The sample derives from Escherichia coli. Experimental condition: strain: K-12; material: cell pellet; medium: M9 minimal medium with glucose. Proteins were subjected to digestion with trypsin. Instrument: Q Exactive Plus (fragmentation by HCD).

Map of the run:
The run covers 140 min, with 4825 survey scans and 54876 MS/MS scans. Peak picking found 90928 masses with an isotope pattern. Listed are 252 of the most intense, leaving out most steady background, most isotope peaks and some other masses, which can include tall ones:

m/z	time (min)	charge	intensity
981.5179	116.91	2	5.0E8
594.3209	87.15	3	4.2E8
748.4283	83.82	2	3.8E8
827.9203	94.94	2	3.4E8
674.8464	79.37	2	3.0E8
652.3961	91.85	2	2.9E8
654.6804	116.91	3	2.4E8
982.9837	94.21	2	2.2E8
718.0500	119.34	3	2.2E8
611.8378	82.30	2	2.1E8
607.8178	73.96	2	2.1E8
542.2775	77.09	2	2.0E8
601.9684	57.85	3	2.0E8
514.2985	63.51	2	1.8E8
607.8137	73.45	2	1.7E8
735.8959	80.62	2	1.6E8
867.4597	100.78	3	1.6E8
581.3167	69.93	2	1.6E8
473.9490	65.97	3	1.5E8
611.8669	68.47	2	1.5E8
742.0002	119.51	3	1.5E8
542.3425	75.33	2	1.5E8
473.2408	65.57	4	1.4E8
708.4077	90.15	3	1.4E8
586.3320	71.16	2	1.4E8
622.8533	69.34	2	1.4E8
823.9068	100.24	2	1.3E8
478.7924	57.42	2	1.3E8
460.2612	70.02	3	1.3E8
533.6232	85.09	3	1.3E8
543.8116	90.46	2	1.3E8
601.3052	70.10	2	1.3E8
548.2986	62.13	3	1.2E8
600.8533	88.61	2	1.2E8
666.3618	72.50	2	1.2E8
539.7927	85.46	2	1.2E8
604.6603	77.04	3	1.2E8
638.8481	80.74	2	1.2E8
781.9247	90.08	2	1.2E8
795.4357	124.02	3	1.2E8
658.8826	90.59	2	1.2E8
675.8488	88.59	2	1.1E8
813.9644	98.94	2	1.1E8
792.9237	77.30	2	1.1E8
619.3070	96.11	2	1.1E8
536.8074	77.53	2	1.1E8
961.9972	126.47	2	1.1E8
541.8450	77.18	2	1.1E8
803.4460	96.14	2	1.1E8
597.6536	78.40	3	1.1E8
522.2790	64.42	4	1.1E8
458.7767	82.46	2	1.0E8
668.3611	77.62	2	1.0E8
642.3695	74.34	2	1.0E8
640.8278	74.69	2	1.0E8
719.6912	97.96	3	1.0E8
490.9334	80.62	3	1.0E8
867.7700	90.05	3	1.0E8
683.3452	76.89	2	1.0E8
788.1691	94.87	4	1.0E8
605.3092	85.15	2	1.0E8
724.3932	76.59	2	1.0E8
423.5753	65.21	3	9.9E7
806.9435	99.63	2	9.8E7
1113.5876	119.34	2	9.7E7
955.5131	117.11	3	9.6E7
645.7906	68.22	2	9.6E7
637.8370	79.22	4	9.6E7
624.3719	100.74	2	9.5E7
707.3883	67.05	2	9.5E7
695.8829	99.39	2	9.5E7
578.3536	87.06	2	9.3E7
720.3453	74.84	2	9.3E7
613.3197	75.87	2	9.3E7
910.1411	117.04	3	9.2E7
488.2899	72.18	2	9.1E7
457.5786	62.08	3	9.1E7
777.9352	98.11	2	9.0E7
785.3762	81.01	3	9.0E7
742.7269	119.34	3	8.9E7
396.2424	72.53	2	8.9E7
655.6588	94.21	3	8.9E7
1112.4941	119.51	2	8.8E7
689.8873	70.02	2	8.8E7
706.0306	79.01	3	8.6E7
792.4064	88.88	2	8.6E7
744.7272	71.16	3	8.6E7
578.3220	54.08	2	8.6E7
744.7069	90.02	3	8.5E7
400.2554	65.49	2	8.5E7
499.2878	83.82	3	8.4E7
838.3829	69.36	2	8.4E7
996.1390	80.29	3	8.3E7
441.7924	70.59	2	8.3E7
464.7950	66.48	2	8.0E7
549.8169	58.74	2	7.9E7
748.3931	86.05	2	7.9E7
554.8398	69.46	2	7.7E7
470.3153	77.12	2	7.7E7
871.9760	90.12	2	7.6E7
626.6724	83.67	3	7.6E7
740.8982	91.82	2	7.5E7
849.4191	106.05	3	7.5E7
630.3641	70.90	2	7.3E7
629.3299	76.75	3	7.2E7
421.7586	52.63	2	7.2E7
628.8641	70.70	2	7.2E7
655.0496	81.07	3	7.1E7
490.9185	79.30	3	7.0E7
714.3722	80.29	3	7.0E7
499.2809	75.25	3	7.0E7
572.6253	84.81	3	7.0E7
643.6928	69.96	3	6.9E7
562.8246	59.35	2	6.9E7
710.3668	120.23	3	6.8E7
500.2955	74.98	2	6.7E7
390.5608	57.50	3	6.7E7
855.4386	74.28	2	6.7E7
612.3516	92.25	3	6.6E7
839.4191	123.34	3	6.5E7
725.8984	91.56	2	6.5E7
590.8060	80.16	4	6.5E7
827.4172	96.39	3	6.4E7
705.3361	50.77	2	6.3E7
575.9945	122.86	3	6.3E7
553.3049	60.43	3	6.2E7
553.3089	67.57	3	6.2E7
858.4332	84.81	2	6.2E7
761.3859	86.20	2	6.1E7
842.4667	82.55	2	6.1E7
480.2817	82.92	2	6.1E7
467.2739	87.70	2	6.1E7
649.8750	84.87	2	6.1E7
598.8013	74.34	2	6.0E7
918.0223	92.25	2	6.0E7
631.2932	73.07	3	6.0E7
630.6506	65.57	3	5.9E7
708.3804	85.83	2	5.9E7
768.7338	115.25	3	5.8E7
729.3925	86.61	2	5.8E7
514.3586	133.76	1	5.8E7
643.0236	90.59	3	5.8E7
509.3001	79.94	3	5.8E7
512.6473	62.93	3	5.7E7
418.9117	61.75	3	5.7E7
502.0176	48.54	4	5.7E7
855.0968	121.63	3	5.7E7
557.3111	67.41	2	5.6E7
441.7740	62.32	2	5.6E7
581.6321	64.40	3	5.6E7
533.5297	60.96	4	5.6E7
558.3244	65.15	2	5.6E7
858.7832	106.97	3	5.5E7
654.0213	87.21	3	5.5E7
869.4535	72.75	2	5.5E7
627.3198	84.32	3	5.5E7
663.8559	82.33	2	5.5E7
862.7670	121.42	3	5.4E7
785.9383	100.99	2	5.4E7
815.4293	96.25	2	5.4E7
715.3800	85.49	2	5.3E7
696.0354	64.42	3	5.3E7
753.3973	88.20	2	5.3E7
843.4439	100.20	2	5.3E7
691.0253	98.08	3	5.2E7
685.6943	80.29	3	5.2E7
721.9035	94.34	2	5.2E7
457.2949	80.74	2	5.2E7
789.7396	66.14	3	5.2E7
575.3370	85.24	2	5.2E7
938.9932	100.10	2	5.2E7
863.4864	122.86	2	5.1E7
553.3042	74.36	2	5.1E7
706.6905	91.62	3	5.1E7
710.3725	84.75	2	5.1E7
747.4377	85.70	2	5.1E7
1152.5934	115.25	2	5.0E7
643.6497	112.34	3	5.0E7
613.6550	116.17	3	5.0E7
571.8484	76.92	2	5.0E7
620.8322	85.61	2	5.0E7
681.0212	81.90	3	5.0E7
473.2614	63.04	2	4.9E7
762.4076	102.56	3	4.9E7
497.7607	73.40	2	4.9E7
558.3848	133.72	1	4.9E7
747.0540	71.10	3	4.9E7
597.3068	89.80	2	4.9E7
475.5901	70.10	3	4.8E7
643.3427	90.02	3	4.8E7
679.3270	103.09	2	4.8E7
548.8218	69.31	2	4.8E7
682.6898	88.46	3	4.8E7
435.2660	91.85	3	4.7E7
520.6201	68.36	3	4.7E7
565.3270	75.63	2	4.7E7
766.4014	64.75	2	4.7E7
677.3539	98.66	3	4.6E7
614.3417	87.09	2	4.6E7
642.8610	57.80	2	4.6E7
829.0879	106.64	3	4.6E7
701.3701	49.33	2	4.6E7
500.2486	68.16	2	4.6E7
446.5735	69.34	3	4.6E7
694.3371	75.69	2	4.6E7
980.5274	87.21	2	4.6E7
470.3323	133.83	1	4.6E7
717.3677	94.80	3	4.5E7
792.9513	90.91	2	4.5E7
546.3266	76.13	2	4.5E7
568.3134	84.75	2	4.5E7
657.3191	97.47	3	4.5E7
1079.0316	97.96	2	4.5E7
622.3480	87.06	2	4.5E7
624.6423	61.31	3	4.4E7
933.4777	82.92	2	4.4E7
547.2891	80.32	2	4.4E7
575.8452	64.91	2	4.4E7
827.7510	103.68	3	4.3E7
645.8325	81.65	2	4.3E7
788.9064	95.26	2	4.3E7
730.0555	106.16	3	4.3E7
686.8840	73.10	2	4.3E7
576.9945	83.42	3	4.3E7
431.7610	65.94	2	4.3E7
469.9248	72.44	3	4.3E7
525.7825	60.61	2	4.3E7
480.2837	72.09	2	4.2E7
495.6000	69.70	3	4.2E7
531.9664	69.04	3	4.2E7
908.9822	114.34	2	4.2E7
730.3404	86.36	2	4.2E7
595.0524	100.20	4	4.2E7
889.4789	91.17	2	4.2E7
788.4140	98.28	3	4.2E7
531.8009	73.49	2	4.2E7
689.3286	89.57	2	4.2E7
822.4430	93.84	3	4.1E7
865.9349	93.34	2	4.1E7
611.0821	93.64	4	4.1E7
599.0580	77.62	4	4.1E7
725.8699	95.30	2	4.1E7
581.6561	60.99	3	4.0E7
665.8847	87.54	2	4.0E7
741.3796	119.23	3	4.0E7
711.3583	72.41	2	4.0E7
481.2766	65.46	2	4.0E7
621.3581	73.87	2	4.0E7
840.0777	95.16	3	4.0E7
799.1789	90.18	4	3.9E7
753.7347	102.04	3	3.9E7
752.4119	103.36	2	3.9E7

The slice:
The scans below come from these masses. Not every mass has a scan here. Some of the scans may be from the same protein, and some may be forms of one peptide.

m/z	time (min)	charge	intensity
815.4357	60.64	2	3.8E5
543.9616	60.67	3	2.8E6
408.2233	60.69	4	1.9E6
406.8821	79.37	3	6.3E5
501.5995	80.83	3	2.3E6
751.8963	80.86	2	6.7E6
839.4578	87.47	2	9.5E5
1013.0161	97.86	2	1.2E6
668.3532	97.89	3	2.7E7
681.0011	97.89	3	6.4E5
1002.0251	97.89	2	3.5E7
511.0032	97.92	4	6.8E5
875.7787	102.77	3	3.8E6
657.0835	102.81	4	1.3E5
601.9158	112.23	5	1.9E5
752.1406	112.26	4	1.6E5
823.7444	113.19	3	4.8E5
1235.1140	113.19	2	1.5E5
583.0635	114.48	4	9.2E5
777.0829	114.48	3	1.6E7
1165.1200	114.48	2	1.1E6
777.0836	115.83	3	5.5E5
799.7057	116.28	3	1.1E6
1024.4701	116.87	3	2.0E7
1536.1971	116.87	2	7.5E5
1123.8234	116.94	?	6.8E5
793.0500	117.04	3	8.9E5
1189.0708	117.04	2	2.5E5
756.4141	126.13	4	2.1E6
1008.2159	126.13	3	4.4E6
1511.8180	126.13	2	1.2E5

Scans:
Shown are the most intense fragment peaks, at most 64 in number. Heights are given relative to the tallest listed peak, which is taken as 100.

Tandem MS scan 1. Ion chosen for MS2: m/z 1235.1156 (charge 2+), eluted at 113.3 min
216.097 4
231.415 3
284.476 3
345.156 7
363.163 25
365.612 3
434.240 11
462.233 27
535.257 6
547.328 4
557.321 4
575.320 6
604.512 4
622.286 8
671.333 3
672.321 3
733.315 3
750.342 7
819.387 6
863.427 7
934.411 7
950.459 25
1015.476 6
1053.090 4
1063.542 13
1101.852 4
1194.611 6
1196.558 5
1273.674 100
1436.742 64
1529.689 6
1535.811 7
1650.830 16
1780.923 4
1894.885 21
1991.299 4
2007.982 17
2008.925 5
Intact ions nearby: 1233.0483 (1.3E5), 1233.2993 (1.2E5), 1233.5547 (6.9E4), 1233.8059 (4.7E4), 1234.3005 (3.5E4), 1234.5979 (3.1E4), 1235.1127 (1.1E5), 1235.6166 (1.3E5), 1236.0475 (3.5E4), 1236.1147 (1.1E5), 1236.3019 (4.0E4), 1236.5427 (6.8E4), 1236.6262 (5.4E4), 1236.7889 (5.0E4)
Annotation: 535.26 -> y4; 622.29 -> y5; 750.34 -> y6; 863.43 -> y7; 950.46 -> y8; 1063.54 -> y9; 1273.67 -> y11; 1436.74 -> y12; 1535.81 -> y13; 1650.83 -> y14; 1894.89 -> y16; 2007.98 -> y17; 363.16 -> b3; 462.23 -> b4; 575.32 -> b5; 819.39 -> b7; 934.41 -> b8; 1196.56 -> b10; 733.32 -> y6-NH3; 345.16 -> b3-H2O; 1015.48 -> b9-H2O; 434.24 -> a4; 216.10 -> int(SQ)
Top candidate: FSQVIDEDVYPILSLQSC[+57.0215]LDK
Estimated probability: 99%

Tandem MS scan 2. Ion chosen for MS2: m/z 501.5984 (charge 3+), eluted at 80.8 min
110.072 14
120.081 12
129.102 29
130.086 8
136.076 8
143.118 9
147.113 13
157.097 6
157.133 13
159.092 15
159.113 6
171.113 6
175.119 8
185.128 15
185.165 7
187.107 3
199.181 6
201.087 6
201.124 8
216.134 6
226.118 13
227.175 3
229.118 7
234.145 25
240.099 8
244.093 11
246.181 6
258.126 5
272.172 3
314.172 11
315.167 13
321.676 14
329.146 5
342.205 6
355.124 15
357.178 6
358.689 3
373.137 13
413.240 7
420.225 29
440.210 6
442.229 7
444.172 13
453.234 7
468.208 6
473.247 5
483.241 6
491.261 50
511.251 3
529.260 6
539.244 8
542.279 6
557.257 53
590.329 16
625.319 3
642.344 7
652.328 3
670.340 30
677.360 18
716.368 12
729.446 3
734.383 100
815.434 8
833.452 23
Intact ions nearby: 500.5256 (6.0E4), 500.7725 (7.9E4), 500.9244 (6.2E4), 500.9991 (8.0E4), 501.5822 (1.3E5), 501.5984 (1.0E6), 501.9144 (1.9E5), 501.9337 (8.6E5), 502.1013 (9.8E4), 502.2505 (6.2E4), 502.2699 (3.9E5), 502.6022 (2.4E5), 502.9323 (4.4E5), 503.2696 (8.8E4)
Annotation: 147.11 -> y1; 234.15 -> y2; 420.23 -> y3; 491.26 -> y4; 590.33 -> y5; 677.36 -> y6; 734.38 -> y7; 833.45 -> y8; 185.13 -> b2; 314.17 -> b3; 442.23 -> b4; 557.26 -> b5; 670.34 -> b6; 129.10 -> y1-H2O; 130.09 -> y1-NH3; 216.13 -> y2-H2O; 473.25 -> y4-H2O; 716.37 -> y7-H2O; 358.69 -> y7-H2O²⁺; 815.43 -> y8-H2O; 539.24 -> b5-H2O; 652.33 -> b6-H2O; 157.13 -> a2; 529.26 -> a5; 642.34 -> a6; 143.12 -> int(VA-CO); 157.10 -> int(VG); 159.11 -> int(SV-CO); 171.11 -> int(VA); 187.11 -> int(SV); 201.09 -> int(AE); 201.12 -> int(DI-CO); 229.12 -> int(DI); 244.09 -> int(QD); 315.17 -> int(GSVA); 329.15 -> int(AEQ); 355.12 -> int(EQD-H2O); 357.18 -> int(QDI); 373.14 -> int(EQD); 444.17 -> int(AEQD); 159.09 -> imm(W)
Top candidate: LAEQDIVGSVAWSK
Estimated probability: 99%

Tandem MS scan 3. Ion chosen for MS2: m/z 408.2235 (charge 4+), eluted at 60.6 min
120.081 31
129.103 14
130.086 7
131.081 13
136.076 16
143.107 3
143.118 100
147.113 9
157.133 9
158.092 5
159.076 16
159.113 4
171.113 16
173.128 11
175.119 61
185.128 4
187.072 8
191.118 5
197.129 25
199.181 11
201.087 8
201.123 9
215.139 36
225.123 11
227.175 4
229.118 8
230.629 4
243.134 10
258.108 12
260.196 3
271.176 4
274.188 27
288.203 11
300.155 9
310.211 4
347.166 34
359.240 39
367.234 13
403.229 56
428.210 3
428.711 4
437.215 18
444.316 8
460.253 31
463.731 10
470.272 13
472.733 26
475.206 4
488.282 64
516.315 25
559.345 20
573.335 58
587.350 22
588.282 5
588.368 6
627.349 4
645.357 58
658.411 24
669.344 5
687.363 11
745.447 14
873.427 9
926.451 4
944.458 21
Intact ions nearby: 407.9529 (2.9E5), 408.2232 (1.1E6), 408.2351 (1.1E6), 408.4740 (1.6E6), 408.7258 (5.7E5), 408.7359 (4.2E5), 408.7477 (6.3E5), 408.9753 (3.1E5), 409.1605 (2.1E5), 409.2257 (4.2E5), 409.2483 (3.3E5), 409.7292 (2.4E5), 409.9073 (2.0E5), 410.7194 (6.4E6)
Annotation: 175.12 -> y1; 288.20 -> y2; 359.24 -> y3; 488.28 -> y4; 587.35 -> y5; 201.09 -> b2; 475.21 -> b4; 687.36 -> b6; 873.43 -> b8; 437.22 -> b8²⁺; 944.46 -> b9; 472.73 -> b9²⁺; 158.09 -> y1-NH3; 271.18 -> y2-NH3; 470.27 -> y4-H2O; 669.34 -> b6-H2O; 428.21 -> b8-H2O²⁺; 926.45 -> b9-H2O; 463.73 -> b9-H2O²⁺; 258.11 -> int(GEA)
Top candidate: EAHHIVGEAVVEAIR
Estimated probability: 99%
Apparently also in the isolation window: ELGIEVR, charge 2, m/z 408.23; its peaks: 243.13 -> b2; 274.19 -> y2; 300.16 -> b3; 403.23 -> y3; 516.32 -> y4; 573.34 -> y5

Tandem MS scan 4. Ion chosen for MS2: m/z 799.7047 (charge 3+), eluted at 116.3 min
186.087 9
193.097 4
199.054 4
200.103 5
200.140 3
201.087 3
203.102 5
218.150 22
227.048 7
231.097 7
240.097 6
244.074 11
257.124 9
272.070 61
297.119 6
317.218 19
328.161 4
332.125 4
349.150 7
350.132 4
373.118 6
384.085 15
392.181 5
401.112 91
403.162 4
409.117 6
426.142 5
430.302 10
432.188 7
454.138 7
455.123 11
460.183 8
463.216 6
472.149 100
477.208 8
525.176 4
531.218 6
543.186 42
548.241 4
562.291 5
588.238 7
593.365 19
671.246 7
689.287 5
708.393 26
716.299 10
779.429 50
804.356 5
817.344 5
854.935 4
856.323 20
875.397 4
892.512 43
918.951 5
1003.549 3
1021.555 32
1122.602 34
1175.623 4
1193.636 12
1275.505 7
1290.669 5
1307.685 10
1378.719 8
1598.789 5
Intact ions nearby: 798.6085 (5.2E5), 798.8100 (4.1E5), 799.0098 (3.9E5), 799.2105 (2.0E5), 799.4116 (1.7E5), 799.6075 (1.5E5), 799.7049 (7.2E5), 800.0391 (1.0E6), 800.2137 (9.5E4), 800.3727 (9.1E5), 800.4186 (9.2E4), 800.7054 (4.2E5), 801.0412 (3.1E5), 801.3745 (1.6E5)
Annotation: 218.15 -> y2; 317.22 -> y3; 430.30 -> y4; 593.37 -> y5; 708.39 -> y6; 779.43 -> y7; 892.51 -> y8; 1021.56 -> y9; 1122.60 -> y10; 1193.64 -> y11; 1307.69 -> y12; 1378.72 -> y13; 272.07 -> b2; 401.11 -> b3; 472.15 -> b4; 543.19 -> b5; 671.25 -> b6; 856.32 -> b8; 1275.51 -> b12; 200.14 -> y2-H2O; 1003.55 -> y9-H2O; 1175.62 -> y11-H2O; 854.94 -> y16-H2O²⁺; 918.95 -> y17-H2O²⁺; 384.09 -> b3-NH3; 454.14 -> b4-H2O; 455.12 -> b4-NH3; 525.18 -> b5-H2O; 244.07 -> a2; 373.12 -> a3; 186.09 -> int(QG); 200.10 -> int(AQ); 201.09 -> int(EA); 203.10 -> int(TE-CO); 231.10 -> int(TE); 257.12 -> int(QQ); 328.16 -> int(AQQ); 349.15 -> int(QGY); 350.13 -> int(ADY); 392.18 -> int(DYL); 463.22 -> int(LADY); 477.21 -> int(QQGY)
Top candidate: C[+57.0215]Q[-17.0265]EAAQQGYANATELADYLVAK
Estimated probability: 75%
Alternatives: none of these, 25%

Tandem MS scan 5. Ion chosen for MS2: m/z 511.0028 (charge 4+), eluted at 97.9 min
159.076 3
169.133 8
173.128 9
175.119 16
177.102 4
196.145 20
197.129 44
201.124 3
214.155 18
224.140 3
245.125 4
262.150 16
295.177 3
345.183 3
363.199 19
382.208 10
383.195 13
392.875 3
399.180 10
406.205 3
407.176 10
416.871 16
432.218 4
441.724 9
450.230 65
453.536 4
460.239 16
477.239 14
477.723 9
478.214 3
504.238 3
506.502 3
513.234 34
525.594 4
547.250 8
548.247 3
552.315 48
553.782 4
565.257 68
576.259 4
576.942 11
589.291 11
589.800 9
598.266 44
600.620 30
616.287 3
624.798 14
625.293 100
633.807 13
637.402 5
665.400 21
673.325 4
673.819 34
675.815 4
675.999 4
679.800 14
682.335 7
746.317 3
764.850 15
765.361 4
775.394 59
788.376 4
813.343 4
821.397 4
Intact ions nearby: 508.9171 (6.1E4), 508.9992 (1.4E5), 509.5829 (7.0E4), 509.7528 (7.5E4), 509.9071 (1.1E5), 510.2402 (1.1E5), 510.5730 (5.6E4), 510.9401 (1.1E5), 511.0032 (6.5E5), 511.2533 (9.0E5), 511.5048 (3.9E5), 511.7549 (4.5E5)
Annotation: 175.12 -> y1; 262.15 -> y2; 363.20 -> y3; 450.23 -> y4; 565.26 -> y5; 775.39 -> y7; 598.27 -> y11²⁺; 679.80 -> y12²⁺; 764.85 -> y14²⁺; 821.40 -> y15²⁺; 245.13 -> y2-NH3; 432.22 -> y4-H2O; 547.25 -> y5-H2O; 224.14 -> b2-H2O; 295.18 -> b3-H2O; 382.21 -> b4-H2O; 383.20 -> b4-NH3; 552.32 -> b6-H2O; 665.40 -> b7-H2O; 214.16 -> a2; 506.50 -> precursor-H2O⁴⁺; 159.08 -> int(AS); 173.13 -> int(SL-CO); 201.12 -> int(SL)
Top candidate: QIASLGIYPAVDPLDSTSR + a calcium ion in place of two protons (+37.947 Da) (site open)
Estimated probability: 90%

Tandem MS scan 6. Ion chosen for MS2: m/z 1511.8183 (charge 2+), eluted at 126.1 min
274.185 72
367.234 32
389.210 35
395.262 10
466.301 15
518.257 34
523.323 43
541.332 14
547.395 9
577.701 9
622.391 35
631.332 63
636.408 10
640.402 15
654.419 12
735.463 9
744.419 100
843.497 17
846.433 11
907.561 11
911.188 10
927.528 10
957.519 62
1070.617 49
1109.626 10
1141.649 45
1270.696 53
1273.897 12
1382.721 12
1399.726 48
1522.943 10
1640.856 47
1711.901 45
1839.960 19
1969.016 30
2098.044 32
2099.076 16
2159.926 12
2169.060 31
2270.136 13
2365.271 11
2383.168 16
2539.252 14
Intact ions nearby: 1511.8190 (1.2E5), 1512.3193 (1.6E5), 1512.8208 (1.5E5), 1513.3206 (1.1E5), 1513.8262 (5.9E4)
Annotation: 274.19 -> y2; 389.21 -> y3; 518.26 -> y4; 631.33 -> y5; 744.42 -> y6; 843.50 -> y7; 957.52 -> y8; 1070.62 -> y9; 1141.65 -> y10; 1270.70 -> y11; 1399.73 -> y12; 1640.86 -> y14; 1711.90 -> y15; 1839.96 -> y16; 1969.02 -> y17; 2098.04 -> y18; 2169.06 -> y19; 2270.14 -> y20; 541.33 -> b6; 640.40 -> b7; 1382.72 -> y12-NH3; 367.23 -> b4-H2O; 466.30 -> b5-H2O; 523.32 -> b6-H2O; 622.39 -> b7-H2O; 735.46 -> b8-H2O; 907.56 -> b10-H2O
Top candidate: ALVTVGVLTAEEQAQLEEALNVLLEDVR
Estimated probability: 99%

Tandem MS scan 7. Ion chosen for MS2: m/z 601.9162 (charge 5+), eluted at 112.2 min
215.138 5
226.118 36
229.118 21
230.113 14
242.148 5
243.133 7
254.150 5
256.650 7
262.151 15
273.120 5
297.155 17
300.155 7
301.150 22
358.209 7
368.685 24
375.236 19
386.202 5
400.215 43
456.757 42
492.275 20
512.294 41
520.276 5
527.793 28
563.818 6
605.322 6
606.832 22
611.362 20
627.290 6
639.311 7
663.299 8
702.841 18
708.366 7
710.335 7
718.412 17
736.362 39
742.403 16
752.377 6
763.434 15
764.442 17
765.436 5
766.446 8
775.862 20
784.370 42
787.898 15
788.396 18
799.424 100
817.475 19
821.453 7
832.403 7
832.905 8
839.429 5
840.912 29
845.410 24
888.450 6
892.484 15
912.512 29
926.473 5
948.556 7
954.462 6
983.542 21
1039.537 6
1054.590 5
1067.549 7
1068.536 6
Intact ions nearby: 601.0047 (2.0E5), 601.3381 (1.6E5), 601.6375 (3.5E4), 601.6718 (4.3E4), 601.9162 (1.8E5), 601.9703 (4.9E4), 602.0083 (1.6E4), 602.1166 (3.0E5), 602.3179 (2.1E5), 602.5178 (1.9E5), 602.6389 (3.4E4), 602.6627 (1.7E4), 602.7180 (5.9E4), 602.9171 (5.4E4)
Annotation: 262.15 -> y2; 375.24 -> y3; 512.29 -> y4; 256.65 -> y4²⁺; 611.36 -> y5; 742.40 -> y6; 799.42 -> y7; 400.22 -> y7²⁺; 912.51 -> y8; 456.76 -> y8²⁺; 983.54 -> y9; 492.28 -> y9²⁺; 1054.59 -> y10; 527.79 -> y10²⁺; 606.83 -> y12²⁺; 663.30 -> b12²⁺; 784.37 -> b14²⁺; 840.91 -> b15²⁺; 358.21 -> y3-NH3; 297.16 -> b3-H2O; 775.86 -> b14-NH3²⁺; 832.40 -> b15-NH3²⁺; 888.45 -> b16-H2O²⁺; 215.14 -> int(LE-CO); 229.12 -> int(LD); 230.11 -> int(SAA); 242.15 -> int(AIG); 243.13 -> int(LE); 301.15 -> int(SAAA); 832.91 -> b15-NH3²⁺ iso1
Top candidate: NSLDSVSDRDHVLELLSAAAIGMVHLSR
Estimated probability: 90%

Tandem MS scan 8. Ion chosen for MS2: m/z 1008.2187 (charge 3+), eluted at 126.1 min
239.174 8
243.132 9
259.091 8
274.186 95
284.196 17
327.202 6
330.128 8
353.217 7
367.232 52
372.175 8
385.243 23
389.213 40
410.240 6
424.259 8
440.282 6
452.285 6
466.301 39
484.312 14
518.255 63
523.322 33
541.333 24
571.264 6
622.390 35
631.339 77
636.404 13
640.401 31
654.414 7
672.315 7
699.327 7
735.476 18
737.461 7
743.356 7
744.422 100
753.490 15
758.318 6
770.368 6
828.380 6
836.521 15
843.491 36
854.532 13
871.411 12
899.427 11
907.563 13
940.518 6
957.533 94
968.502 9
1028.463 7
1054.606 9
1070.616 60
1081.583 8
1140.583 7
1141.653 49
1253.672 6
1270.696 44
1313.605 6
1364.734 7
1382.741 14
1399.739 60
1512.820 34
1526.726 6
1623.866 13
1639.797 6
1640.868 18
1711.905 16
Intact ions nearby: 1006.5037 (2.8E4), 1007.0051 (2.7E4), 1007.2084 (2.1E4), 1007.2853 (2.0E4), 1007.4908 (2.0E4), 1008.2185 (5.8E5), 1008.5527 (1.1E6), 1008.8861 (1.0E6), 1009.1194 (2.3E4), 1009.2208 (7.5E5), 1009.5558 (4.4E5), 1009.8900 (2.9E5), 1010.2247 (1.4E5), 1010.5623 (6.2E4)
The same neutral mass as scan 6, in a different charge state and at about the same time. Shared peaks include scan 6's y7, y8, y9, y10, y11, y12, y14 and y15.
Annotation: 274.19 -> y2; 389.21 -> y3; 518.26 -> y4; 631.34 -> y5; 744.42 -> y6; 843.49 -> y7; 957.53 -> y8; 1070.62 -> y9; 1141.65 -> y10; 1270.70 -> y11; 1399.74 -> y12; 1512.82 -> y13; 1640.87 -> y14; 1711.91 -> y15; 284.20 -> b3; 385.24 -> b4; 484.31 -> b5; 541.33 -> b6; 640.40 -> b7; 753.49 -> b8; 854.53 -> b9; 1054.61 -> b11; 1382.74 -> b14; 1253.67 -> y11-NH3; 367.23 -> b4-H2O; 466.30 -> b5-H2O; 523.32 -> b6-H2O; 622.39 -> b7-H2O; 735.48 -> b8-H2O; 836.52 -> b9-H2O; 907.56 -> b10-H2O; 1364.73 -> b14-H2O; 243.13 -> int(LE); 259.09 -> int(EE); 327.20 -> int(LNV); 330.13 -> int(AEE); 372.18 -> int(LEE); 440.28 -> int(LNVL)
Top candidate: ALVTVGVLTAEEQAQLEEALNVLLEDVR
Estimated probability: 99%

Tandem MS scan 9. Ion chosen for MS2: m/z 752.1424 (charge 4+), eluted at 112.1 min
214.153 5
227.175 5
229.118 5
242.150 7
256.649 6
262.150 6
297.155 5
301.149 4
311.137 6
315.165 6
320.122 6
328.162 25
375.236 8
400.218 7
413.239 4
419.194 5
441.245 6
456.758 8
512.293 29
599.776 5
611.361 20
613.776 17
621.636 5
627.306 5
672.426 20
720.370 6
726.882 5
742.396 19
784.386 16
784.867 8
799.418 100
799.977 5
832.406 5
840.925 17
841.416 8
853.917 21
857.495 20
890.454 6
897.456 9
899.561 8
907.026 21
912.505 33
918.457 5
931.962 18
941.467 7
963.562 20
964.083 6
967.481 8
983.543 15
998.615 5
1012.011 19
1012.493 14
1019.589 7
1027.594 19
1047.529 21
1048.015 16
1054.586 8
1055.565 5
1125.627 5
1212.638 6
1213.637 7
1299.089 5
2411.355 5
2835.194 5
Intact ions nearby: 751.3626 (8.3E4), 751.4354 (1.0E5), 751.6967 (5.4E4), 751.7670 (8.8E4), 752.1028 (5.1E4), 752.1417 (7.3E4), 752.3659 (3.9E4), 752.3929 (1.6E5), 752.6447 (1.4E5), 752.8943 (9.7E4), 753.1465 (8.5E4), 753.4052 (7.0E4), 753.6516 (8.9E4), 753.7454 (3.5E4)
The same neutral mass as scan 7, at another charge and at about the same time. Shared peaks include that scan's y5, y6, y7, y7²⁺, y8, y8²⁺, y9 and y10.
Annotation: 262.15 -> y2; 375.24 -> y3; 512.29 -> y4; 256.65 -> y4²⁺; 611.36 -> y5; 742.40 -> y6; 799.42 -> y7; 400.22 -> y7²⁺; 912.51 -> y8; 456.76 -> y8²⁺; 983.54 -> y9; 1054.59 -> y10; 1125.63 -> y11; 1212.64 -> y12; 315.17 -> b3; 613.78 -> b11²⁺; 784.39 -> b14²⁺; 840.93 -> b15²⁺; 897.46 -> b16²⁺; 1012.01 -> b19²⁺; 1047.53 -> b20²⁺; 297.16 -> b3-H2O; 832.41 -> b15-NH3²⁺; 931.96 -> b17-H2O²⁺; 967.48 -> b18-H2O²⁺; 227.18 -> int(LL); 229.12 -> int(LD); 242.15 -> int(AIG); 301.15 -> int(SAAA); 1213.64 -> y12 iso1
Top candidate: NSLDSVSDRDHVLELLSAAAIGMVHLSR
Estimated probability: 99%

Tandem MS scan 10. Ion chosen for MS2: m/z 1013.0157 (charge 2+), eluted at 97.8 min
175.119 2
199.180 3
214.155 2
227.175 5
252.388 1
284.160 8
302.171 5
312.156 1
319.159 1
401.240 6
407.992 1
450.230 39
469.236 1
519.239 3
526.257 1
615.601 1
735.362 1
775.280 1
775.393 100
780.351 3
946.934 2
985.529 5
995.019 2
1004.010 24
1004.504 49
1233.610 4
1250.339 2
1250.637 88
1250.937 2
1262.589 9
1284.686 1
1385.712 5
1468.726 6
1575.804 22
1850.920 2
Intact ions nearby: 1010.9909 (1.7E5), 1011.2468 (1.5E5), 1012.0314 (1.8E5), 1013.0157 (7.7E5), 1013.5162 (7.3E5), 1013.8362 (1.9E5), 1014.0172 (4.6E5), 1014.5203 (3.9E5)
Annotation: nothing assigned
Top candidate: unidentified

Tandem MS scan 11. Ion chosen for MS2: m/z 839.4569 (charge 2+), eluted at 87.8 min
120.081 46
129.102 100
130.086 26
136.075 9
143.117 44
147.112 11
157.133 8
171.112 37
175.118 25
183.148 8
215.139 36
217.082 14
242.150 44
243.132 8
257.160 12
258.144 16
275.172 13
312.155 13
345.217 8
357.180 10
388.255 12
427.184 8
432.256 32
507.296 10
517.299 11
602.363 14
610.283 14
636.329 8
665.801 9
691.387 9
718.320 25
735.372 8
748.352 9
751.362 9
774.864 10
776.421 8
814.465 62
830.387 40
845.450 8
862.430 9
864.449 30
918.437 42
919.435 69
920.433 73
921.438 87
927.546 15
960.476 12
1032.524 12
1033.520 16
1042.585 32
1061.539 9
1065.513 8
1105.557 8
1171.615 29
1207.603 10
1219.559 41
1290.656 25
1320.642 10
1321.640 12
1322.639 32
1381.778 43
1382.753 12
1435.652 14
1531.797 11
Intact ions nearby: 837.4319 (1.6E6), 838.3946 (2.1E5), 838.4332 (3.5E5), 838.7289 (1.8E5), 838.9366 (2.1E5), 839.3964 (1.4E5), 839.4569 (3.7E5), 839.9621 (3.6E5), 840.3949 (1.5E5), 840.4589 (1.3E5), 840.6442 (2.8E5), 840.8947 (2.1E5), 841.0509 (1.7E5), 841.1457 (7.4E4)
Annotation: 147.11 -> y1; 275.17 -> y2; 388.26 -> y3; 517.30 -> y4; 814.47 -> y7; 927.55 -> y8; 1042.59 -> y9; 1171.62 -> y10; 1381.78 -> y12; 691.39 -> y12²⁺; 507.30 -> b5; 636.33 -> b6; 751.36 -> b7; 864.45 -> b8; 1290.66 -> b12; 1531.80 -> b14; 129.10 -> y1-H2O; 130.09 -> y1-NH3; 257.16 -> y2-H2O; 258.14 -> y2-NH3
Top candidate: [-17.0265]-QGKPLEDLPLSELQK
Estimated probability: 99%

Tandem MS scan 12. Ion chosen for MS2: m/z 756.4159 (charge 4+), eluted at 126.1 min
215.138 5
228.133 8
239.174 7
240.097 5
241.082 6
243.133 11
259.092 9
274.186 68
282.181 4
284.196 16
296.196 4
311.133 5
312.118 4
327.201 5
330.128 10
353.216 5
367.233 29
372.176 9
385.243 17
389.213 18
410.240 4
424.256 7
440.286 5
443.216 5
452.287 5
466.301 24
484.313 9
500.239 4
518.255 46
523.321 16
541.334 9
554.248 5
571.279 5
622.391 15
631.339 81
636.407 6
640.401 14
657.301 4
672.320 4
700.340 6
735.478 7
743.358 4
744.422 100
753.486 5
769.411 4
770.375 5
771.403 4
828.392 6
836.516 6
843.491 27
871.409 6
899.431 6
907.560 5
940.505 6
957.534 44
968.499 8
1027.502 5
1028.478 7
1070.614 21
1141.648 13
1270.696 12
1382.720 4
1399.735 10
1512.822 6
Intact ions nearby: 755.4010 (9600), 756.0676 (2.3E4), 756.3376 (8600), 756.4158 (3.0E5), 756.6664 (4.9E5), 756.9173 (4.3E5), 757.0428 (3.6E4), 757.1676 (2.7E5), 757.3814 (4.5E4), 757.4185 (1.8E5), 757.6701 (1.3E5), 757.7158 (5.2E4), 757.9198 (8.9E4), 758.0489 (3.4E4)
Same neutral mass as scan 8, in a different charge state and at about the same time. Shared peaks include that scan's y6, y7, y8, y9, y10, y11, y12 and y13.
Annotation: 274.19 -> y2; 389.21 -> y3; 518.26 -> y4; 631.34 -> y5; 744.42 -> y6; 843.49 -> y7; 957.53 -> y8; 1070.61 -> y9; 1141.65 -> y10; 1270.70 -> y11; 1399.74 -> y12; 1512.82 -> y13; 284.20 -> b3; 385.24 -> b4; 484.31 -> b5; 541.33 -> b6; 640.40 -> b7; 753.49 -> b8; 940.51 -> y8-NH3; 1382.72 -> y12-NH3; 367.23 -> b4-H2O; 466.30 -> b5-H2O; 523.32 -> b6-H2O; 622.39 -> b7-H2O; 735.48 -> b8-H2O; 836.52 -> b9-H2O; 907.56 -> b10-H2O; 215.14 -> int(LT); 228.13 -> int(LN); 241.08 -> int(EE-H2O); 243.13 -> int(LE); 259.09 -> int(EE); 312.12 -> int(AEE-H2O); 327.20 -> int(LNV); 330.13 -> int(AEE); 372.18 -> int(LEE); 440.29 -> int(LNVL)
Top candidate: ALVTVGVLTAEEQAQLEEALNVLLEDVR
Estimated probability: 99%

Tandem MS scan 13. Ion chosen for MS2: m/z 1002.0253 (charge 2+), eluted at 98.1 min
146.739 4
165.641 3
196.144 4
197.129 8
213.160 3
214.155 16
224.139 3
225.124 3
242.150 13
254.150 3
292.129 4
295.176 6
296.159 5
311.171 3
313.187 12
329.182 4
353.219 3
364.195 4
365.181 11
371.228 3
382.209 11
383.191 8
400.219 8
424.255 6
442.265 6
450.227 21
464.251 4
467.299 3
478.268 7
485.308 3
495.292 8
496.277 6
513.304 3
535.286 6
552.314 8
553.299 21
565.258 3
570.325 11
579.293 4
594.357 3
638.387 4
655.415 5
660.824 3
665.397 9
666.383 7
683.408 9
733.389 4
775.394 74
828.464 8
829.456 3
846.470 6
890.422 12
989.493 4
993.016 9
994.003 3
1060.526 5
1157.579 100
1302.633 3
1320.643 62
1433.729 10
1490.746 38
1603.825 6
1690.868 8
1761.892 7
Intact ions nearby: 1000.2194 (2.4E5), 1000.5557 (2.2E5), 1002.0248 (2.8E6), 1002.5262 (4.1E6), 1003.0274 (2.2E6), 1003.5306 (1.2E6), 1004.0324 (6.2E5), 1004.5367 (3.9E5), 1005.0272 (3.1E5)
Compared with scan 5, this peptide measures about 37.95 Da lighter. The peaks in common include scan 5's y4, y5 and y7. Shifted by that mass, divided by the ion's charge: scan 5's y11²⁺ to 579.29, y12²⁺ to 660.82.
Annotation: 450.23 -> y4; 565.26 -> y5; 775.39 -> y7; 890.42 -> y8; 989.49 -> y9; 1060.53 -> y10; 1157.58 -> y11; 579.29 -> y11²⁺; 1320.64 -> y12; 660.82 -> y12²⁺; 1433.73 -> y13; 1490.75 -> y14; 1603.83 -> y15; 1690.87 -> y16; 1761.89 -> y17; 242.15 -> b2; 313.19 -> b3; 400.22 -> b4; 513.30 -> b5; 570.33 -> b6; 683.41 -> b7; 846.47 -> b8; 1302.63 -> y12-H2O; 224.14 -> b2-H2O; 225.12 -> b2-NH3; 295.18 -> b3-H2O; 296.16 -> b3-NH3; 382.21 -> b4-H2O; 383.19 -> b4-NH3; 495.29 -> b5-H2O; 496.28 -> b5-NH3; 552.31 -> b6-H2O; 553.30 -> b6-NH3; 665.40 -> b7-H2O; 666.38 -> b7-NH3; 828.46 -> b8-H2O; 214.16 -> a2; 485.31 -> a5; 655.42 -> a7; 993.02 -> precursor-H2O²⁺; 329.18 -> int(ASLG); 371.23 -> int(SLGI)
Top candidate: QIASLGIYPAVDPLDSTSR
Estimated probability: 99%

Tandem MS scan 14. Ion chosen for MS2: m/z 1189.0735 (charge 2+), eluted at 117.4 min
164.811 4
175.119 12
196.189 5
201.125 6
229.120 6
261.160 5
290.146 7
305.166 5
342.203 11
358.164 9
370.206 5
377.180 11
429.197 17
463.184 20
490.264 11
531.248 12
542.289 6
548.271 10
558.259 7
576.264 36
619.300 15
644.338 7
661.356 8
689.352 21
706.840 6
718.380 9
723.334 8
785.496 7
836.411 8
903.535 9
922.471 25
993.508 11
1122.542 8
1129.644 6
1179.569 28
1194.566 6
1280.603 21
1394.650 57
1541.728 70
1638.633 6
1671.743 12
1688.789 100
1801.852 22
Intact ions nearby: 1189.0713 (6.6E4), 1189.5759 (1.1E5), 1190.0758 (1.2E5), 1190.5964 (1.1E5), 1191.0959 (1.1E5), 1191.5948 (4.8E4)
Annotation: 175.12 -> y1; 290.15 -> y2; 377.18 -> y3; 490.26 -> y4; 619.30 -> y5; 718.38 -> y6; 922.47 -> y8; 993.51 -> y9; 1122.54 -> y10; 1179.57 -> y11; 1280.60 -> y12; 1394.65 -> y13; 1541.73 -> y14; 1688.79 -> y15; 1801.85 -> y16; 463.18 -> b4; 576.26 -> b5; 689.35 -> b6; 836.41 -> b7; 1671.74 -> y15-NH3; 558.26 -> b5-H2O; 548.27 -> a5; 661.36 -> a6; 201.13 -> int(LS); 229.12 -> int(DL); 261.16 -> int(IF); 342.20 -> int(DLI); 358.16 -> int(EDL); 429.20 -> int(AEDL)
Top candidate: FAEDLIFFNTGEAGFVELSDR
Estimated probability: 99%

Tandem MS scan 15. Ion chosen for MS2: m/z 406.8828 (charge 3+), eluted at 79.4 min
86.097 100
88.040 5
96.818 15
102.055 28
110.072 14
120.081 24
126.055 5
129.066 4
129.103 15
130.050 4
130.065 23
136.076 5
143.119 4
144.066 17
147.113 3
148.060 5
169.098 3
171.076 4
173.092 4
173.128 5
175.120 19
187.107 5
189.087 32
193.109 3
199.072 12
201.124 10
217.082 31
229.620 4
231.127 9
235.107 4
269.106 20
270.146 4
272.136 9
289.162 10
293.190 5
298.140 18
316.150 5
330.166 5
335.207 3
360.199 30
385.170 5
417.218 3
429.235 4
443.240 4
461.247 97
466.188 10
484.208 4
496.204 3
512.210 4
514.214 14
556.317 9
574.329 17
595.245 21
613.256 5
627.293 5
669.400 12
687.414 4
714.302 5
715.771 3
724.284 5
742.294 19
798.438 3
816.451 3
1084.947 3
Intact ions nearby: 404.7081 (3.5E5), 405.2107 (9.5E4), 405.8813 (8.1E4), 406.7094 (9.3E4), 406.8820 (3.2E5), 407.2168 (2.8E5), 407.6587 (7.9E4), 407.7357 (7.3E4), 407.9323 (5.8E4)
Annotation: 175.12 -> y1; 289.16 -> y2; 360.20 -> y3; 461.25 -> y4; 231.13 -> y4²⁺; 574.33 -> y5; 687.41 -> y6; 816.45 -> y7; 217.08 -> b2; 316.15 -> b3; 272.14 -> y2-NH3; 443.24 -> y4-H2O; 556.32 -> y5-H2O; 669.40 -> y6-H2O; 335.21 -> y6-H2O²⁺; 199.07 -> b2-H2O; 298.14 -> b3-H2O; 385.17 -> b4-H2O; 514.21 -> b5-H2O; 627.29 -> b6-H2O; 88.04 -> a1; 189.09 -> a2; 169.10 -> int(VS-H2O); 173.09 -> int(TA); 173.13 -> int(TV-CO); 187.11 -> int(VS); 201.12 -> int(TV); 330.17 -> int(SEL); 429.24 -> int(VSEL); 86.10 -> imm(L/I); 102.06 -> imm(E)
Top candidate: DTVSELLTANR
Estimated probability: 99%

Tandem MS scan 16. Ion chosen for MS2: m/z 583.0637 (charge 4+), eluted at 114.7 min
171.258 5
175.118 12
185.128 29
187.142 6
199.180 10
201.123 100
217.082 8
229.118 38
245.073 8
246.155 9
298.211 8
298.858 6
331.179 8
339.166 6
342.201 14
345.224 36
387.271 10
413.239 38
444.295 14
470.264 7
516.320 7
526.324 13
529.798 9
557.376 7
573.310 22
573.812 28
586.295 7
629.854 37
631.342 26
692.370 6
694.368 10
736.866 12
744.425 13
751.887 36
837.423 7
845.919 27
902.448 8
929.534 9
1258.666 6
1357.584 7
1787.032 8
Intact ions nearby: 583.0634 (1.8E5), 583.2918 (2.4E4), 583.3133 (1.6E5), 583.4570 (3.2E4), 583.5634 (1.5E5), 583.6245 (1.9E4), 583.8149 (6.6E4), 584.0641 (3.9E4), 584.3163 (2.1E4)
Annotation: 175.12 -> y1; 246.16 -> y2; 345.22 -> y3; 444.30 -> y4; 557.38 -> y5; 929.53 -> y8; 529.80 -> y9²⁺; 573.31 -> y10²⁺; 629.85 -> y11²⁺; 694.37 -> y12²⁺; 751.89 -> y13²⁺; 845.92 -> y15²⁺; 229.12 -> b2; 342.20 -> b3; 413.24 -> b4; 526.32 -> b5; 201.12 -> a2; 185.13 -> int(IA); 217.08 -> int(SE); 298.21 -> int(IIA); 573.81 -> y10²⁺ iso1
Top candidate: DIIAILGMDELSEEDKLVVAR
Estimated probability: 99%

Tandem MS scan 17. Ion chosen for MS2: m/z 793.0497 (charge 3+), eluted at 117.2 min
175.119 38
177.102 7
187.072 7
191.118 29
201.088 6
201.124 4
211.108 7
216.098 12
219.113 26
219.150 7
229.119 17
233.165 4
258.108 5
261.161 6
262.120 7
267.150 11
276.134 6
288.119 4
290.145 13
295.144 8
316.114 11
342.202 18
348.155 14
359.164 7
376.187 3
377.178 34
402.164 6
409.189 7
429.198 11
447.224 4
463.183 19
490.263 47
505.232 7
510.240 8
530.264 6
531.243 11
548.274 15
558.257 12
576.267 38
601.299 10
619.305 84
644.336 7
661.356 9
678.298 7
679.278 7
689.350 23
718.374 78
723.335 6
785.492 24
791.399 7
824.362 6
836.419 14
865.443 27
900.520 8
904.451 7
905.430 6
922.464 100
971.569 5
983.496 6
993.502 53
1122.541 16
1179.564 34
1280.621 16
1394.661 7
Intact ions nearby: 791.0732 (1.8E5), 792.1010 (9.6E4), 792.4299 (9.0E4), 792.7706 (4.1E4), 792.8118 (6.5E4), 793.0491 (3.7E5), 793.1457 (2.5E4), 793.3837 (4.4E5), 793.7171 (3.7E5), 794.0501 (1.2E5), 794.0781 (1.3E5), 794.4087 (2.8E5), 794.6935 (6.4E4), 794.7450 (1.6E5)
The same neutral mass as scan 14, in a different charge state and at about the same time. Recurring here: scan 14's y5, y6, y8, y9, y10, y11, y12 and y13.
Annotation: 175.12 -> y1; 290.15 -> y2; 377.18 -> y3; 490.26 -> y4; 619.31 -> y5; 718.37 -> y6; 865.44 -> y7; 922.46 -> y8; 993.50 -> y9; 1122.54 -> y10; 1179.56 -> y11; 1280.62 -> y12; 1394.66 -> y13; 219.11 -> b2; 348.16 -> b3; 463.18 -> b4; 576.27 -> b5; 689.35 -> b6; 836.42 -> b7; 983.50 -> b8; 359.16 -> y3-H2O; 601.30 -> y5-H2O; 904.45 -> y8-H2O; 905.43 -> y8-NH3; 558.26 -> b5-H2O; 191.12 -> a2; 548.27 -> a5; 661.36 -> a6; 187.07 -> int(GE); 201.09 -> int(AE); 201.12 -> int(LS); 216.10 -> int(NT); 229.12 -> int(DL); 233.17 -> int(IF-CO); 258.11 -> int(GEA); 261.16 -> int(IF); 262.12 -> int(FN); 267.15 -> int(FF-CO); 276.13 -> int(AGF); 288.12 -> int(TGE); 295.14 -> int(FF); 316.11 -> int(AED); 342.20 -> int(DLI); 376.19 -> int(FVE); 402.16 -> int(NTGE); 409.19 -> int(FFN); 429.20 -> int(AEDL)
Top candidate: FAEDLIFFNTGEAGFVELSDR
Estimated probability: 99%

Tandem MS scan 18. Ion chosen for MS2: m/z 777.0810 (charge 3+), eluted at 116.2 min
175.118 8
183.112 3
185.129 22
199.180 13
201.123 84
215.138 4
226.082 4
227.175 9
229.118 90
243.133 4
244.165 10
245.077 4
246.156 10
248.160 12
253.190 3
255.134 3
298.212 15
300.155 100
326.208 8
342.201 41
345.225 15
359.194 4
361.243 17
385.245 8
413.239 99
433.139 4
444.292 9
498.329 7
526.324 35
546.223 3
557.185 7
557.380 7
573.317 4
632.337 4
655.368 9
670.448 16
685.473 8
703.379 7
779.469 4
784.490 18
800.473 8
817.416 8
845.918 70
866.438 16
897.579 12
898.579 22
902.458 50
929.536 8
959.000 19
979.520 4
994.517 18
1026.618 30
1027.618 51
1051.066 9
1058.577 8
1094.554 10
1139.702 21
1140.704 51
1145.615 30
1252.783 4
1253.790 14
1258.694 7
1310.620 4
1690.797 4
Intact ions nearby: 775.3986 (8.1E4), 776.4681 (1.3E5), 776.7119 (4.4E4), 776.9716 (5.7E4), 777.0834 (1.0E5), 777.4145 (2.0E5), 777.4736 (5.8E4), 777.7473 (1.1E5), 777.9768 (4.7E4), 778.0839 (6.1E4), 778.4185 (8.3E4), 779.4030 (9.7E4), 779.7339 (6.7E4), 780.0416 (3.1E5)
Same neutral mass as scan 16, in a different charge state, but 2 min later. The peaks in common include scan 16's y1, y2, y3, y4, y5, y8, y10²⁺ and y15²⁺.
Annotation: 175.12 -> y1; 246.16 -> y2; 345.23 -> y3; 444.29 -> y4; 557.38 -> y5; 685.47 -> y6; 929.54 -> y8; 1058.58 -> y9; 1145.62 -> y10; 573.32 -> y10²⁺; 1258.69 -> y11; 817.42 -> y14²⁺; 845.92 -> y15²⁺; 902.46 -> y16²⁺; 959.00 -> y17²⁺; 994.52 -> y18²⁺; 1051.07 -> y19²⁺; 229.12 -> b2; 342.20 -> b3; 413.24 -> b4; 526.32 -> b5; 201.12 -> a2; 385.25 -> a4; 498.33 -> a5; 185.13 -> int(IA); 199.18 -> int(II-CO); 215.14 -> int(EL-CO); 227.18 -> int(II); 243.13 -> int(EL); 245.08 -> int(DE); 298.21 -> int(IIA); 433.14 -> int(GMDE)
Top candidate: DIIAILGMDELSEEDKLVVAR
Estimated probability: 99%

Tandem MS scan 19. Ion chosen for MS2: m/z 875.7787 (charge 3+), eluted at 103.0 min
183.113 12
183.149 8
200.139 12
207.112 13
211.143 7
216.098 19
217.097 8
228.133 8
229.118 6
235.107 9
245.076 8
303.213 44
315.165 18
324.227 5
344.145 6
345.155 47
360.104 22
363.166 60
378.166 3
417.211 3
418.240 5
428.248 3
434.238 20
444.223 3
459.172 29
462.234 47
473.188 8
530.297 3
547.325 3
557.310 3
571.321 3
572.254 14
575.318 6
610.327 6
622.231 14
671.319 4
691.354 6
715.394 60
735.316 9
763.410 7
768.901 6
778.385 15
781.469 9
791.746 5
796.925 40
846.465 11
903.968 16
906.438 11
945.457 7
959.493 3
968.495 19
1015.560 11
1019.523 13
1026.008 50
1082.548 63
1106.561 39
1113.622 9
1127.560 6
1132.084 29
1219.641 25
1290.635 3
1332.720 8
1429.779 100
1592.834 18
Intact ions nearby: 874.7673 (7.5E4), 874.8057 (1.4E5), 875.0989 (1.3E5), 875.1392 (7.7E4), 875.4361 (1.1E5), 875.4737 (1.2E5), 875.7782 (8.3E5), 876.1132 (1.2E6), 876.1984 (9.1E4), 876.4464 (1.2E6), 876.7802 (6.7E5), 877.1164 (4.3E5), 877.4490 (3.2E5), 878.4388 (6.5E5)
Against scan 1, this peptide measures about 156.10 Da heavier. The peaks in common include that scan's b3, b4 and b5. Moved by the same mass: scan 1's y4 to 691.35 (y5 here), y5 to 778.39 (y6 here), y6 to 906.44 (y7 here), y7 to 1019.52 (y8 here), y8 to 1106.56 (y9 here).
Annotation: 303.21 -> y2; 418.24 -> y3; 691.35 -> y5; 778.39 -> y6; 906.44 -> y7; 1019.52 -> y8; 1106.56 -> y9; 1219.64 -> y10; 610.33 -> y10²⁺; 1332.72 -> y11; 1429.78 -> y12; 715.39 -> y12²⁺; 1592.83 -> y13; 796.93 -> y13²⁺; 846.47 -> y14²⁺; 903.97 -> y15²⁺; 968.50 -> y16²⁺; 1026.01 -> y17²⁺; 1082.55 -> y18²⁺; 1132.08 -> y19²⁺; 235.11 -> b2; 363.17 -> b3; 462.23 -> b4; 575.32 -> b5; 959.49 -> y16-H2O²⁺; 217.10 -> b2-H2O; 345.16 -> b3-H2O; 444.22 -> b4-H2O; 557.31 -> b5-H2O; 207.11 -> a2; 434.24 -> a4; 547.33 -> a5; 183.15 -> int(PI-CO); 200.14 -> int(QV-CO); 211.14 -> int(PI); 216.10 -> int(SQ); 228.13 -> int(QV); 229.12 -> int(ID); 245.08 -> int(DE); 315.17 -> int(SQV); 324.23 -> int(PIL); 344.15 -> int(EDV); 360.10 -> int(DED); 378.17 -> int(DVY); 428.25 -> int(SQVI); 459.17 -> int(DEDV); 473.19 -> int(IDED)
Top candidate: FSQVIDEDVYPILSLQSC[+57.0215]LDKR
Estimated probability: 99%

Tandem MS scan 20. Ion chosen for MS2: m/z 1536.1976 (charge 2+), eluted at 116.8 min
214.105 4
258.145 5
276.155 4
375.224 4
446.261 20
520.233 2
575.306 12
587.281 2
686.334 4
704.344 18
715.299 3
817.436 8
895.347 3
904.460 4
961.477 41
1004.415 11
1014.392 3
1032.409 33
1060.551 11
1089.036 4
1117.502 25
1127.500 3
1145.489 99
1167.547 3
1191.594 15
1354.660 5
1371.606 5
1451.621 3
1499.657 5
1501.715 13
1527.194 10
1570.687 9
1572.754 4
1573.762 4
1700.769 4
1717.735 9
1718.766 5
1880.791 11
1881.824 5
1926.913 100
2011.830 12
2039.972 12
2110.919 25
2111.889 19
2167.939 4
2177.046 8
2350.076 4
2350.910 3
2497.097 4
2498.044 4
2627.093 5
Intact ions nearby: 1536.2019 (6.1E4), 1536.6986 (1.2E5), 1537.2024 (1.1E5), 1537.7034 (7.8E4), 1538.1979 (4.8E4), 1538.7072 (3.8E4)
Annotation: 276.16 -> y2; 375.22 -> y3; 446.26 -> y4; 575.31 -> y5; 704.34 -> y6; 817.44 -> y7; 904.46 -> y8; 961.48 -> y9; 1060.55 -> y10; 1191.59 -> y11; 1354.66 -> y12; 1501.72 -> y13; 1572.75 -> y14; 1926.91 -> y17; 2039.97 -> y18; 2177.05 -> y19; 1089.04 -> y19²⁺; 895.35 -> b8; 1032.41 -> b9; 1145.49 -> b10; 1371.61 -> b12; 1499.66 -> b13; 1570.69 -> b14; 1717.74 -> b15; 1880.79 -> b16; 2011.83 -> b17; 2110.92 -> b18; 2167.94 -> b19; 2497.10 -> b22; 258.15 -> y2-H2O; 686.33 -> y6-H2O; 1014.39 -> b9-H2O; 2350.08 -> b21-H2O; 1004.42 -> a9; 1117.50 -> a10; 1527.19 -> precursor-H2O²⁺; 1573.76 -> y14 iso1
Top candidate: GIMEGEYDHLPEQAFYMVGSIEEAVEK
Estimated probability: 99%

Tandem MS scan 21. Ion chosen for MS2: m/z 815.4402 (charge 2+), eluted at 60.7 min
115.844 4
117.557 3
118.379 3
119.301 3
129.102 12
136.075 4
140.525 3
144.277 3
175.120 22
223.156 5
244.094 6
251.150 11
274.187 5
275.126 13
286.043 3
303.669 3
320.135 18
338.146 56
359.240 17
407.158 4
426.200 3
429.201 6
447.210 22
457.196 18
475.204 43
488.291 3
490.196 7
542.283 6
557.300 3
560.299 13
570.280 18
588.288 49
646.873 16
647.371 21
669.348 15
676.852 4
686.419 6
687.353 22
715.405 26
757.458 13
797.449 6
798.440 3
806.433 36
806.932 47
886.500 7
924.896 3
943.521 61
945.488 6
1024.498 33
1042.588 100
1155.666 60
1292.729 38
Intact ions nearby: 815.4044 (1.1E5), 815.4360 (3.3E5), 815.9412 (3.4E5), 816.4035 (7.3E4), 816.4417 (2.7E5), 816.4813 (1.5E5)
The same neutral mass as scan 3, in a different charge state and at about the same time. Recurring here: scan 3's b4, b6, y1 and y3.
Annotation: 175.12 -> y1; 359.24 -> y3; 686.42 -> y6; 757.46 -> y7; 886.50 -> y8; 943.52 -> y9; 1042.59 -> y10; 1155.67 -> y11; 1292.73 -> y12; 646.87 -> y12²⁺; 715.41 -> y13²⁺; 338.15 -> b3; 475.20 -> b4; 588.29 -> b5; 687.35 -> b6; 320.14 -> b3-H2O; 457.20 -> b4-H2O; 570.28 -> b5-H2O; 669.35 -> b6-H2O; 447.21 -> a4; 806.43 -> precursor-H2O²⁺; 806.93 -> precursor-NH3²⁺; 223.16 -> int(HI-CO); 251.15 -> int(HI); 275.13 -> int(HH); 647.37 -> y12²⁺ iso1
Top candidate: EAHHIVGEAVVEAIR
Estimated probability: 99%

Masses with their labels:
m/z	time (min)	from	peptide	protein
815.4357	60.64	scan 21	EAHHIVGEAVVEAIR	argH
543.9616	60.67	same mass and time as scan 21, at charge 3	EAHHIVGEAVVEAIR	argH
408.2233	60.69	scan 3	EAHHIVGEAVVEAIR	argH
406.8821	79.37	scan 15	DTVSELLTANR	argH
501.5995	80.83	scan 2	LAEQDIVGSVAWSK	argH
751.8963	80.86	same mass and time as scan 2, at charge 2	LAEQDIVGSVAWSK	argH
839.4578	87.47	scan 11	[-17.0265]-QGKPLEDLPLSELQK	argH
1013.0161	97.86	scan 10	unknown	-
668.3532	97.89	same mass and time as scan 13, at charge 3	QIASLGIYPAVDPLDSTSR	atpD
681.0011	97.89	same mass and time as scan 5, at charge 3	QIASLGIYPAVDPLDSTSR, carrying a calcium ion in place of two protons (+37.947 Da) at an undetermined site	atpD
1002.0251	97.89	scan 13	QIASLGIYPAVDPLDSTSR	atpD
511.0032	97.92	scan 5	QIASLGIYPAVDPLDSTSR plus a calcium ion in place of two protons (+37.947 Da), site not determined	atpD
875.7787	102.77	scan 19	FSQVIDEDVYPILSLQSC[+57.0215]LDKR	argH
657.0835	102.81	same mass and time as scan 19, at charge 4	FSQVIDEDVYPILSLQSC[+57.0215]LDKR	argH
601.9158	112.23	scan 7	NSLDSVSDRDHVLELLSAAAIGMVHLSR	argH
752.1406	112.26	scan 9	NSLDSVSDRDHVLELLSAAAIGMVHLSR	argH
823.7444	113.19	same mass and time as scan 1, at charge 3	FSQVIDEDVYPILSLQSC[+57.0215]LDK	argH
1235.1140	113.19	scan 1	FSQVIDEDVYPILSLQSC[+57.0215]LDK	argH
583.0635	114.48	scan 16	DIIAILGMDELSEEDKLVVAR	atpD
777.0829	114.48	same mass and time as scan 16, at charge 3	DIIAILGMDELSEEDKLVVAR	atpD
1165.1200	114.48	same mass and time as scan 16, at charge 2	DIIAILGMDELSEEDKLVVAR	atpD
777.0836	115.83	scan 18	DIIAILGMDELSEEDKLVVAR	atpD
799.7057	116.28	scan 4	C[+57.0215]Q[-17.0265]EAAQQGYANATELADYLVAK (uncertain)	argH, if the peptide is right
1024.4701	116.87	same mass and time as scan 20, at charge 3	GIMEGEYDHLPEQAFYMVGSIEEAVEK	atpD
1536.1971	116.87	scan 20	GIMEGEYDHLPEQAFYMVGSIEEAVEK	atpD
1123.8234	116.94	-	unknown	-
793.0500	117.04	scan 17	FAEDLIFFNTGEAGFVELSDR	argH
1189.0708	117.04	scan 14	FAEDLIFFNTGEAGFVELSDR	argH
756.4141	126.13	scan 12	ALVTVGVLTAEEQAQLEEALNVLLEDVR	argH
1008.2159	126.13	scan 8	ALVTVGVLTAEEQAQLEEALNVLLEDVR	argH
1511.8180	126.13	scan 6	ALVTVGVLTAEEQAQLEEALNVLLEDVR	argH

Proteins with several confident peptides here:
- Scans 1, 2, 3, 6, 7, 8, 9, 11, 12, 14, 15, 17, 19 and 21: 9 peptides of Argininosuccinate lyase (argH, P11447). These scans cover residues 29-70, 123-133, 224-272 and 383-434 of its 457 residues. Scan 4 may belong here too.
- Scans 5, 13, 16, 18 and 20: 3 peptides of ATP synthase subunit beta (atpD, P0ABB6). These scans cover residues 325-343, 373-393 and 430-456 of its 460 residues.